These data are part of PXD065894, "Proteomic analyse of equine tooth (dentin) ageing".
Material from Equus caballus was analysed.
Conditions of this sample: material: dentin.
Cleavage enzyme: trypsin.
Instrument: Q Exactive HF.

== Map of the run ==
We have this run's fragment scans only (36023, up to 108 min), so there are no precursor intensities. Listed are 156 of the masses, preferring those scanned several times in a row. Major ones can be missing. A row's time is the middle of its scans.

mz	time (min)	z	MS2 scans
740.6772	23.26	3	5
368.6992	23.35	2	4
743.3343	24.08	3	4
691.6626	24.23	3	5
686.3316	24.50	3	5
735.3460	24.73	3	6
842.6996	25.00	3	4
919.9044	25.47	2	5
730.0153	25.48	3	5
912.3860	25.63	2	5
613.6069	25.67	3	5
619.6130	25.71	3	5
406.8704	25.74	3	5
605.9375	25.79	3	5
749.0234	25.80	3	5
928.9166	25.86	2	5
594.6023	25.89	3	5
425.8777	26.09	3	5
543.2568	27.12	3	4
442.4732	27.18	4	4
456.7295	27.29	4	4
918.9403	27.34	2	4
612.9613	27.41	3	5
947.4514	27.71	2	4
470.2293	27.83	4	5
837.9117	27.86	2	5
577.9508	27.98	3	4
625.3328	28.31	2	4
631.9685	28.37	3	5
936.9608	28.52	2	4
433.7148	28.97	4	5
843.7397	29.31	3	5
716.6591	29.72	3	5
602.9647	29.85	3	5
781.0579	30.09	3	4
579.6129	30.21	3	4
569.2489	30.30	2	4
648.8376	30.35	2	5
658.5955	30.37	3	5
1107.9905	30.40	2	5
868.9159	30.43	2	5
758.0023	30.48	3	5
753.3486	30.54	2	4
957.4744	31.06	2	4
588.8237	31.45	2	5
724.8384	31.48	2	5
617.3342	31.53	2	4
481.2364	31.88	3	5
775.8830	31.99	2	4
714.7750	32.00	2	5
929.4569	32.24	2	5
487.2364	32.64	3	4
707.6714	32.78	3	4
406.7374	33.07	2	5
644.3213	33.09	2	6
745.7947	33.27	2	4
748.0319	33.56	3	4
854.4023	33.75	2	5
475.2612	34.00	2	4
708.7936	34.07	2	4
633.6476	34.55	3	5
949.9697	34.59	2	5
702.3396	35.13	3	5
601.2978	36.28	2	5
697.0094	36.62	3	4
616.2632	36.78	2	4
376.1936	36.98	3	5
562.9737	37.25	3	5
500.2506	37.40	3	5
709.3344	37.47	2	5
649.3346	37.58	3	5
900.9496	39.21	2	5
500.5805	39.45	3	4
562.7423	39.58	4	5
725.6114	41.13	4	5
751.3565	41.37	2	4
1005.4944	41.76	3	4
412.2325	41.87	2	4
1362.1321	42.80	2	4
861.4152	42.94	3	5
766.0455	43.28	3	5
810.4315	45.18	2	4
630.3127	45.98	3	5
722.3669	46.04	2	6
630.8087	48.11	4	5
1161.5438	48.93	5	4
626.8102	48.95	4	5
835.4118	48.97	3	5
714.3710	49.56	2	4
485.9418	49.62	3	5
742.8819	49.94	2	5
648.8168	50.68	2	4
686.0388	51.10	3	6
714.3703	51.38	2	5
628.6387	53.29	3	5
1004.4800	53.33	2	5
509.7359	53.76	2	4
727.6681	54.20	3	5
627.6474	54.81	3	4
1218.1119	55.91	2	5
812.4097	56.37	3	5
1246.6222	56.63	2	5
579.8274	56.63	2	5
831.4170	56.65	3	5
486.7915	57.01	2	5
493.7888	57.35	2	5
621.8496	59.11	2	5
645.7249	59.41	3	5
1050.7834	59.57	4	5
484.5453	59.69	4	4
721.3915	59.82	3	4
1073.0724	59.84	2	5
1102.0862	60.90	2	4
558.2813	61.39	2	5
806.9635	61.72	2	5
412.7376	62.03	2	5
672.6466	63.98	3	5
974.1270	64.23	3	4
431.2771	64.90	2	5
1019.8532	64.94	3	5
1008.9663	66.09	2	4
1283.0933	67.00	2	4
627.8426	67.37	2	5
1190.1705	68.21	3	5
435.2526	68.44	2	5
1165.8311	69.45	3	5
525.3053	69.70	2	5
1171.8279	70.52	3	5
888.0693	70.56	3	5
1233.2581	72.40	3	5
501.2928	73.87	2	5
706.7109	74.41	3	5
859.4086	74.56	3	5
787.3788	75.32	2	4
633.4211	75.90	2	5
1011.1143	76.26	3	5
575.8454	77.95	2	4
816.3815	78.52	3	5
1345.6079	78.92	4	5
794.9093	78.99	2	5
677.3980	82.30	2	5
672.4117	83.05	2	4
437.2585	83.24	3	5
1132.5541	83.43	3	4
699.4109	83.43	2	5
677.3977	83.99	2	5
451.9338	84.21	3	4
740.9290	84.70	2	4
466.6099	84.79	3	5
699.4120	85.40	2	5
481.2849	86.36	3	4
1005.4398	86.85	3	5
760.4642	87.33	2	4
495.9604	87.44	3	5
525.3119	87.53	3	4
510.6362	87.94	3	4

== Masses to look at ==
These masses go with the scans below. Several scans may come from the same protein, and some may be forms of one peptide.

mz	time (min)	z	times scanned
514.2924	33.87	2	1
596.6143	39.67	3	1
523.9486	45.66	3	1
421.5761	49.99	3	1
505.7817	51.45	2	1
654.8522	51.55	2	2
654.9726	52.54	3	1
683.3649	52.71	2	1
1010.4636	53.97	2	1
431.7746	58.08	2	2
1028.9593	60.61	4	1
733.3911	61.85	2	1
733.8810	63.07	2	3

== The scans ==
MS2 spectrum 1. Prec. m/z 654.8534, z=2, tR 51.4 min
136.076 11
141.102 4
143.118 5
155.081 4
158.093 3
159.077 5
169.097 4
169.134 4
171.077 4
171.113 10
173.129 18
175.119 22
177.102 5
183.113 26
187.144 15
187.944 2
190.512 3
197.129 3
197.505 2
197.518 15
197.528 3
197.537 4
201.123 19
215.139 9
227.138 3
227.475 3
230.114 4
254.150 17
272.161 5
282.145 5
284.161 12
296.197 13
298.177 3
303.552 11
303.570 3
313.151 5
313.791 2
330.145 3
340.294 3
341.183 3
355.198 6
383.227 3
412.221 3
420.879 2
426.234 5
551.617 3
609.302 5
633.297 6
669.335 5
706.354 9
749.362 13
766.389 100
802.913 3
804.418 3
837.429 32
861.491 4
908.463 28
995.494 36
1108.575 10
Possible peptides:
  VTLSAAPPSYFR (prob. 99%)
Source protein: Spondin-1 (SPON1, A0A9L0RRE8)
Fragment annotation:
175.119,y1
669.335,y5
766.389,y6
837.429,y7
908.463,y8
995.494,y9
1108.575,y10
201.123,b2
158.093,y1-NH3
749.362,y6-NH3
183.113,b2-H2O
296.197,b3-H2O
383.227,b4-H2O
173.129,a2
141.102,int(AP-CO)
159.077,int(SA)
169.097,int(AP)
187.144,int(TL-CO)
197.129,int(TL-H2O)
215.139,int(TL)
230.114,int(SAA)
254.150,int(LSA-H2O)
272.161,int(LSA)
282.145,int(PPS)
136.076,imm. Y

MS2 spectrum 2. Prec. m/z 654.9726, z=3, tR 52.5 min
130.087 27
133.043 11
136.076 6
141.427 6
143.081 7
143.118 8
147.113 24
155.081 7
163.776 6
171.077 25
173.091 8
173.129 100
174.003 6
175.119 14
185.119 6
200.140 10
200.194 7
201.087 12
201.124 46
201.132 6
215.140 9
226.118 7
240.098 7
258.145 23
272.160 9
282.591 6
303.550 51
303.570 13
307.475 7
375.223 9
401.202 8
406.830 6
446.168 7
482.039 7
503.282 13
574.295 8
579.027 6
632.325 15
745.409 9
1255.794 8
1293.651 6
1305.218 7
Possible peptides:
  SLAELGDC(cam)NEELEQVEK (prob. 99%)
Source protein: Spondin-1 (SPON1, A0A9L0RRE8)
Fragment annotation:
147.113,y1
375.223,y3
503.282,y4
632.325,y5
745.409,y6
201.124,b2
272.160,b3
401.202,b4
130.087,y1-NH3
258.145,y2-H2O
173.129,a2
173.091,int(AE-CO)
201.087,int(AE)
446.168,int(LGDC(cam))
133.043,imm. C(cam)

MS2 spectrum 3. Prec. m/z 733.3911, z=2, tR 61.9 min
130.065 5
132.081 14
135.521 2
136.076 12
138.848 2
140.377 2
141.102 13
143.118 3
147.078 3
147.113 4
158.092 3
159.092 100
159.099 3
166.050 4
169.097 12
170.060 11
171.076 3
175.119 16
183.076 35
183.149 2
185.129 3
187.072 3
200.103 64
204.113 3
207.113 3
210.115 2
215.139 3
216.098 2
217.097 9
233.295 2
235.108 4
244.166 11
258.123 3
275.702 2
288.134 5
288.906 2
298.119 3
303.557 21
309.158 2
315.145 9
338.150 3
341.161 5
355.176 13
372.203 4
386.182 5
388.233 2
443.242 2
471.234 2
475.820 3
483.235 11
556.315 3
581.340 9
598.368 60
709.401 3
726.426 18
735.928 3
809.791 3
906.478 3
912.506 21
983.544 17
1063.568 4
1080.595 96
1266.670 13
Possible peptides:
  AQWPAWQPLNVR (prob. 99%)
Source protein: Spondin-1 (SPON1, A0A9L0RRE8)
Fragment annotation:
175.119,y1
388.233,y3
598.368,y5
726.426,y6
912.506,y7
983.544,y8
1080.595,y9
1266.670,y10
200.103,b2
386.182,b3
483.235,b4
158.092,y1-NH3
581.340,y5-NH3
709.401,y6-NH3
1063.568,y9-NH3
183.076,b2-NH3
141.102,int(PA-CO)
169.097,int(PA)
258.123,int(AW)
315.145,int(QW)
355.176,int(WPA)
159.092,imm. W

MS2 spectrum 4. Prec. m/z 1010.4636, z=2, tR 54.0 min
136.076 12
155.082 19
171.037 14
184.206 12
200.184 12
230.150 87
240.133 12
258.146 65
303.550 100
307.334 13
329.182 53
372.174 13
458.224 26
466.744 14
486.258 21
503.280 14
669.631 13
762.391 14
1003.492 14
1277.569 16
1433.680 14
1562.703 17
Possible peptides:
  (cam)-SLAELGDC(cam)NEELEQVEK (prob. 40%)
Source protein: Spondin-1 (SPON1, A0A9L0RRE8), if the peptide is right
Fragment annotation:
503.280,y4
1003.492,y8
1277.569,y10
1562.703,y13
258.146,b2
329.182,b3
458.224,b4
486.258,y4-NH3
240.133,b2-H2O
230.150,a2
372.174,int(EEL)

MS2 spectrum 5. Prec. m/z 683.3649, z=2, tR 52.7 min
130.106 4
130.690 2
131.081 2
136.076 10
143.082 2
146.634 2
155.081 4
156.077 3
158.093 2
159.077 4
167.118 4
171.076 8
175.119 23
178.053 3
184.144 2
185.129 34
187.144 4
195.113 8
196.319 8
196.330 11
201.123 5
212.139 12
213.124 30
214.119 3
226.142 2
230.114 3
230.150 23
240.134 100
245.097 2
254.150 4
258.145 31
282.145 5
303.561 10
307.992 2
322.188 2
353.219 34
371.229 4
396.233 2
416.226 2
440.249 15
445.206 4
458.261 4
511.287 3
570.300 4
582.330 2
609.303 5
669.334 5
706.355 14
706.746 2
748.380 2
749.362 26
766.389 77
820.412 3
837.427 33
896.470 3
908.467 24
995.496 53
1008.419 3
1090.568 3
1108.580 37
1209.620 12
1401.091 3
Relative to scan 1, this peptide measures about 57.02 Da heavier. Shared peaks include that scan's y1, y5, y6, y7, y8, y9 and y10. Moved by the same mass: that scan's b2 to 258.145.
Possible peptides:
  (cam)-VTLSAAPPSYFR (prob. 80%)
Source protein: Spondin-1 (SPON1, A0A9L0RRE8), if the peptide is right
Fragment annotation:
175.119,y1
322.188,y2
669.334,y5
766.389,y6
837.427,y7
908.467,y8
995.496,y9
1108.580,y10
1209.620,y11
258.145,b2
371.229,b3
458.261,b4
158.093,y1-NH3
748.380,y6-H2O
749.362,y6-NH3
1090.568,y10-H2O
240.134,b2-H2O
353.219,b3-H2O
440.249,b4-H2O
511.287,b5-H2O
582.330,b6-H2O
230.150,a2
131.081,int(SA-CO)
143.082,int(AA)
159.077,int(SA)
167.118,int(PP-CO)
195.113,int(PP)
201.123,int(LS)
230.114,int(SAA)
282.145,int(PPS)
445.206,int(PPSY)
136.076,imm. Y

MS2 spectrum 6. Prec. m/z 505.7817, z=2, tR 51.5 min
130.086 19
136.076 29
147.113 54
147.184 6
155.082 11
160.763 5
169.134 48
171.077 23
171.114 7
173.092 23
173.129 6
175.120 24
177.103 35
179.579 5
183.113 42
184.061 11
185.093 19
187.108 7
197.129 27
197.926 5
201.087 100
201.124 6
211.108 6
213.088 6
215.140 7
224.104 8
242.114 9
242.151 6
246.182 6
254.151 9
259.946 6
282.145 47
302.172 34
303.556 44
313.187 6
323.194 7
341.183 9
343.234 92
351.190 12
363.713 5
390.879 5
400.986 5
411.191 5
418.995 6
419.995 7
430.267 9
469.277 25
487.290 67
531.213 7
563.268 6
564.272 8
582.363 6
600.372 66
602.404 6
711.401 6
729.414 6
Possible peptides:
  (pyro)-QVAELGSPVK (prob. 99%)
Source protein: Spondin-1 (SPON1, A0A9L0RRE8)
Fragment annotation:
147.113,y1
246.182,y2
343.234,y3
430.267,y4
487.290,y5
600.372,y6
729.414,y7
211.108,b2
282.145,b3
411.191,b4
130.086,y1-NH3
469.277,y5-H2O
582.363,y6-H2O
711.401,y7-H2O
564.272,b6-NH3
183.113,a2
254.151,a3
169.134,int(PV-CO)
171.114,int(VA)
173.092,int(AE-CO)
185.093,int(SP)
197.129,int(PV)
201.087,int(AE)
224.104,int(GSP-H2O)
242.114,int(GSP)
341.183,int(GSPV)

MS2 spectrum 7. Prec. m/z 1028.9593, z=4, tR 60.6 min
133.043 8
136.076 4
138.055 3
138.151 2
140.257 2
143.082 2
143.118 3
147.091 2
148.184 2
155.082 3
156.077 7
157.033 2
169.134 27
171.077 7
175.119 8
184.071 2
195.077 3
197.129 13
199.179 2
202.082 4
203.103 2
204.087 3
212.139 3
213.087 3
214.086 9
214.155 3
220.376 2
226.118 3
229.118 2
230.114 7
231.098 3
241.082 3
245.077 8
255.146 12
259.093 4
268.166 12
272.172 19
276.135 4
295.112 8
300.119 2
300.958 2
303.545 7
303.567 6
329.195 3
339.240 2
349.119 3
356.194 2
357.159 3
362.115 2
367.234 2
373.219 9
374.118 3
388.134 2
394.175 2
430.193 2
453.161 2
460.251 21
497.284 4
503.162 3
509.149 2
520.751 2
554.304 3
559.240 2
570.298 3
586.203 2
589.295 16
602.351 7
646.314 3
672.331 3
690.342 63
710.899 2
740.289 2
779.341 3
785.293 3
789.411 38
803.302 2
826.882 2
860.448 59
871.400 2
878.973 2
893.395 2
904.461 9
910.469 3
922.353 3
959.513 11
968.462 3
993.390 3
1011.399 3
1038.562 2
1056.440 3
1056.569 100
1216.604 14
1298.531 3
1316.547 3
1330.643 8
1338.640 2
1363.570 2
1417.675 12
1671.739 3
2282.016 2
Possible peptides:
  EGDKEEDHAGTFQIIDEEETQFM(ox)SNC(cam)PVAVTESTPR (prob. 99%)
Source protein: Spondin-1 (SPON1, A0A9L0RRE8)
Fragment annotation:
175.119,y1
272.172,y2
373.219,y3
460.251,y4
589.295,y5
690.342,y6
789.411,y7
860.448,y8
959.513,y9
1056.569,y10
1216.604,y11
1330.643,y12
1417.675,y13
430.193,b4
559.240,b5
803.302,b7
1011.399,b9
1316.547,b12
779.341,b14^2
893.395,b16^2
255.146,y2-NH3
356.194,y3-NH3
672.331,y6-H2O
1038.562,y10-H2O
785.293,b7-H2O
922.353,b8-H2O
993.390,b9-H2O
1298.531,b12-H2O
826.882,b15-H2O^2
169.134,int(PV-CO)
184.071,int(SN-H2O)
197.129,int(PV)
202.082,int(SN)
203.103,int(ET-CO)
213.087,int(ET-H2O)
229.118,int(ID)
230.114,int(TQ)
231.098,int(ET)
241.082,int(EE-H2O)
245.077,int(ED)
259.093,int(EE)
268.166,int(PVA)
276.135,int(FQ)
295.112,int(FM(ox))
349.119,int(M(ox)SN)
357.159,int(C(cam)PV)
362.115,int(SNC(cam))
367.234,int(PVAV)
374.118,int(EED)
388.134,int(EEE)
503.162,int(DEEE)
509.149,int(M(ox)SNC(cam))
133.043,imm. C(cam)

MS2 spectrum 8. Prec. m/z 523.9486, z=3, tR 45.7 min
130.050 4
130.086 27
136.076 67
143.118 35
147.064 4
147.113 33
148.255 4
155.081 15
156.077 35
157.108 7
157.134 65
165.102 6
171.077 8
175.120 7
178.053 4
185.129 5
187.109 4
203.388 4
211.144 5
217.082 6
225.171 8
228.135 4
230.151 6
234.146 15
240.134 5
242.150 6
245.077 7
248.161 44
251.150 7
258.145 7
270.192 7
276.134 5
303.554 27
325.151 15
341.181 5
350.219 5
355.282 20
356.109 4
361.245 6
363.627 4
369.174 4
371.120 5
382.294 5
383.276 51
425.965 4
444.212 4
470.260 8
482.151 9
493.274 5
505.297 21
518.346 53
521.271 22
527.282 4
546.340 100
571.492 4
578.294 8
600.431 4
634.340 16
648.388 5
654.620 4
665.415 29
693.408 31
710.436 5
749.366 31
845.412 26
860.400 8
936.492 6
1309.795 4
Possible peptides:
  RIIYFQDEGSLTK (prob. 99%)
Source protein: Spondin-1 (SPON1, A0A9L0RRE8)
Fragment annotation:
147.113,y1
248.161,y2
361.245,y3
505.297,y5
634.340,y6
749.366,y7
270.192,b2
383.276,b3
546.340,b4
693.408,b5
936.492,b7
130.086,y1-NH3
230.151,y2-H2O
860.400,y8-NH3
355.282,a3
518.346,a4
665.415,a5
217.082,int(DE-CO)
240.134,int(GSL-H2O)
245.077,int(DE)
258.145,int(GSL)
276.134,int(FQ)
136.076,imm. Y

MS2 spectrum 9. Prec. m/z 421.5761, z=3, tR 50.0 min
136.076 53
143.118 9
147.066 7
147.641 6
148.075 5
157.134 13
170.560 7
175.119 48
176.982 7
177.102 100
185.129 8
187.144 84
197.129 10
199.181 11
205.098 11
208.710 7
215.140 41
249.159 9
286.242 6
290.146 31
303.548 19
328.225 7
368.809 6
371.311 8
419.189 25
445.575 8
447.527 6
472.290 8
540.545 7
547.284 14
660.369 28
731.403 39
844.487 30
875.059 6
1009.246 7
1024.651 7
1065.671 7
Possible peptides:
  GFTLIALKEN(deam)R (prob. 99%)
Source protein: Spondin-1 (SPON1, A0A9L0RRE8)
Fragment annotation:
175.119,y1
290.146,y2
419.189,y3
547.284,y4
660.369,y5
731.403,y6
844.487,y7
205.098,b2
177.102,a2
157.134,int(IA-CO)
185.129,int(IA)
187.144,int(TL-CO)
197.129,int(TL-H2O)
215.140,int(TL)
328.225,int(TLI)

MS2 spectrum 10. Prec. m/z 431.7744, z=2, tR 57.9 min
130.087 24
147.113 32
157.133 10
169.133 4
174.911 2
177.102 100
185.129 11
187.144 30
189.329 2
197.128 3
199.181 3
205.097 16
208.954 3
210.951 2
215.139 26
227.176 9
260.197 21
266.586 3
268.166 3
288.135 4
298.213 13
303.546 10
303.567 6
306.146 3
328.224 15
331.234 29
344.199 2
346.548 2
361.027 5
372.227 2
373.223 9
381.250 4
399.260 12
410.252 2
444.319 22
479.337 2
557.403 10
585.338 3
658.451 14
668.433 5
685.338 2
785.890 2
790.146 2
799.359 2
Compared with scan 9, this peptide measures about 400.17 Da lighter. The peaks in common include that scan's b2. Shifted by that mass: scan 9's y4 to 147.113 (y1 here), y5 to 260.197 (y2 here), y6 to 331.234 (y3 here), y7 to 444.319 (y4 here).
Possible peptides:
  GFTLIALK (prob. 99%)
Source protein: Spondin-1 (SPON1, A0A9L0RRE8)
Fragment annotation:
147.113,y1
260.197,y2
331.234,y3
444.319,y4
557.403,y5
658.451,y6
205.097,b2
306.146,b3
130.087,y1-NH3
288.135,b3-H2O
585.338,b6-H2O
177.102,a2
157.133,int(IA-CO)
185.129,int(IA)
187.144,int(TL-CO)
197.128,int(TL-H2O)
199.181,int(LI-CO)
215.139,int(TL)
227.176,int(LI)
298.213,int(LIA)
328.224,int(TLI)
399.260,int(TLIA)

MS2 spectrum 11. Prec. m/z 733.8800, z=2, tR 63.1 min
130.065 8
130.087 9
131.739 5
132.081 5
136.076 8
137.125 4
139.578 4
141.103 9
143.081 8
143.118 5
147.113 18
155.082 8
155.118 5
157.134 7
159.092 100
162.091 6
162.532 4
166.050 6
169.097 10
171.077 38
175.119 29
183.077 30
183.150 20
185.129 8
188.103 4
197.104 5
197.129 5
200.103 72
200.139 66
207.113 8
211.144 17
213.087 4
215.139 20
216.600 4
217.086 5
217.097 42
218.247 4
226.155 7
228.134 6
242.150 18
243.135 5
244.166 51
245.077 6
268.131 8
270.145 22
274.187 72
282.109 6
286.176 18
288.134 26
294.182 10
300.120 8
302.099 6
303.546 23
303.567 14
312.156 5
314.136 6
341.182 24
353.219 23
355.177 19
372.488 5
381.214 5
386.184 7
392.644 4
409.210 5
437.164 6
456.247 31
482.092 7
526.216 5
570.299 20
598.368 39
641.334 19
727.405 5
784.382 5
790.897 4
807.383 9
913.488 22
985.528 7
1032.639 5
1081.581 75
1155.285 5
Against scan 3, this peptide measures about 0.98 Da heavier. Recurring here: that scan's b2, b3, y1 and y5. Shifted by that mass: that scan's y6 to 727.405, y7 to 913.488, y9 to 1081.581.
Possible peptides:
  AQWPAWQ(deam)PLNVR (prob. 98%)
Source protein: Spondin-1 (SPON1, A0A9L0RRE8)
Fragment annotation:
175.119,y1
274.187,y2
598.368,y5
727.405,y6
913.488,y7
1081.581,y9
200.103,b2
386.184,b3
183.077,b2-NH3
355.177,int(WPA)
159.092,imm. W

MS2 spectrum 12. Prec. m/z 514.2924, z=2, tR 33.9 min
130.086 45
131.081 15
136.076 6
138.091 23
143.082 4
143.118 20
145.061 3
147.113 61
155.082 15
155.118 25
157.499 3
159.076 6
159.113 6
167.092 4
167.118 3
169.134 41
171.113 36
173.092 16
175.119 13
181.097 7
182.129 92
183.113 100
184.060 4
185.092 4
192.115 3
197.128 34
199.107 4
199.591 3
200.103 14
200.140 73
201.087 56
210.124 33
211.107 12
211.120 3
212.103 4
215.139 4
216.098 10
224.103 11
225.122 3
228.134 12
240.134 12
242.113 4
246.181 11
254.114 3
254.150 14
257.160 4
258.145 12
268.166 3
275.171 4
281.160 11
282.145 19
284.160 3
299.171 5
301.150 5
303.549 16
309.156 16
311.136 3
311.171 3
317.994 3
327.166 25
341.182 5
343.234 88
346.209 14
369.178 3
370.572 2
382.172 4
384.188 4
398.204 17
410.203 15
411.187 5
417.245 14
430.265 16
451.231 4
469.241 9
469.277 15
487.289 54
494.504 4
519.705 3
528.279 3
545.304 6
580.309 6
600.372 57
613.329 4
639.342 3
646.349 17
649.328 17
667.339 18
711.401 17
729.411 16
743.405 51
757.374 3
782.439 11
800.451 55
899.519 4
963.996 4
Compared with scan 6, the neutral mass is about 17.02 Da heavier. The peaks in common include scan 6's y1, y2, y3, y4, y5, y6 and y7. Shifted by that mass: that scan's b2 to 228.134, b3 to 299.171.
Possible peptides:
  QVAELGSPVK (prob. 99%)
Source protein: Spondin-1 (SPON1, A0A9L0RRE8)
Fragment annotation:
147.113,y1
246.181,y2
343.234,y3
430.265,y4
487.289,y5
600.372,y6
729.411,y7
800.451,y8
899.519,y9
228.134,b2
299.171,b3
130.086,y1-NH3
469.277,y5-H2O
711.401,y7-H2O
782.439,y8-H2O
210.124,b2-H2O
211.107,b2-NH3
281.160,b3-H2O
282.145,b3-NH3
410.203,b4-H2O
411.187,b4-NH3
580.309,b6-H2O
667.339,b7-H2O
200.140,a2
143.118,int(VA-CO)
145.061,int(GS)
169.134,int(PV-CO)
171.113,int(VA)
173.092,int(AE-CO)
185.092,int(SP)
197.128,int(PV)
201.087,int(AE)
224.103,int(GSP-H2O)
240.134,int(LGS-H2O)
242.113,int(GSP)
258.145,int(LGS)
284.160,int(SPV)
341.182,int(GSPV)

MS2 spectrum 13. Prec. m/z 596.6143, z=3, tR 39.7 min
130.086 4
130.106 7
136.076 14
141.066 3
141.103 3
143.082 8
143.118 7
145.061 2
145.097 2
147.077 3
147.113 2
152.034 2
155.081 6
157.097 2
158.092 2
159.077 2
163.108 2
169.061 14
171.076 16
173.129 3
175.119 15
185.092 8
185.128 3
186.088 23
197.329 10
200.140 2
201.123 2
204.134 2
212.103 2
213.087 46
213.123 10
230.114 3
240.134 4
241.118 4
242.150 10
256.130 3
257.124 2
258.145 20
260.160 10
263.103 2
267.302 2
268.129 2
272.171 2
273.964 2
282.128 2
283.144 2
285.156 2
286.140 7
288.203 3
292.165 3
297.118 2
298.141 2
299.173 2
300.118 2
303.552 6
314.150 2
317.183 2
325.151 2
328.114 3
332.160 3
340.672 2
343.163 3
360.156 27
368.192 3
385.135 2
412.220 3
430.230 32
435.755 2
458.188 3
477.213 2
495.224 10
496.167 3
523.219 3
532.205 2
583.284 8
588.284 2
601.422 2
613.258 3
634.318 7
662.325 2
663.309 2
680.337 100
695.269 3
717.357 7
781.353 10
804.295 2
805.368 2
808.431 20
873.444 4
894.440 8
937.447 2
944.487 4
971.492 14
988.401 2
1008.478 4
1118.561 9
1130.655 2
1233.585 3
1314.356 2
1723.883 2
Possible peptides:
  (cam)-VEGDPDFYKPGTSYR (prob. 85%)
Source protein: Spondin-1 (SPON1, A0A9L0RRE8)
Fragment annotation:
175.119,y1
583.284,y5
680.337,y6
340.672,y6^2
808.431,y7
971.492,y8
1118.561,y9
1233.585,y10
157.097,b1
286.140,b2
343.163,b3
458.188,b4
158.092,y1-NH3
283.144,y5-H2O^2
662.325,y6-H2O
663.309,y6-NH3
332.160,y6-NH3^2
268.129,b2-H2O
325.151,b3-H2O
258.145,a2
256.130,int(PGT)
328.114,int(DPD)
360.156,int(PDF)
385.135,int(GDPD)
523.219,int(PDFY)
136.076,imm. Y

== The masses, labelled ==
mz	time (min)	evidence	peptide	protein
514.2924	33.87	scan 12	QVAELGSPVK	SPON1
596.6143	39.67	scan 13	(cam)-VEGDPDFYKPGTSYR	SPON1
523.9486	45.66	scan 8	RIIYFQDEGSLTK	SPON1
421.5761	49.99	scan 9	GFTLIALKEN(deam)R	SPON1
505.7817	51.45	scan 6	(pyro)-QVAELGSPVK	SPON1
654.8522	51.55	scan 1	VTLSAAPPSYFR	SPON1
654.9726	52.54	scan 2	SLAELGDC(cam)NEELEQVEK	SPON1
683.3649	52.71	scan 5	(cam)-VTLSAAPPSYFR (uncertain)	SPON1, if the peptide is right
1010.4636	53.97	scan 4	(cam)-SLAELGDC(cam)NEELEQVEK (only a guess)	SPON1, if the peptide is right
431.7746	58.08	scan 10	GFTLIALK	SPON1
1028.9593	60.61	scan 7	EGDKEEDHAGTFQIIDEEETQFM(ox)SNC(cam)PVAVTESTPR	SPON1
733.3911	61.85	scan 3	AQWPAWQPLNVR	SPON1
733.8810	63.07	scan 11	AQWPAWQ(deam)PLNVR	SPON1

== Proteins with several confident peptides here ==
- Scans 1, 2, 3, 6, 7, 8, 9, 10, 11, 12 and 13: 9 peptides of Spondin-1 (SPON1, A0A9L0RRE8). These scans cover residues 65-138, 167-179, 258-267, 287-298 and 582-598 of its 746 residues. Scans 4 and 5 may belong here too.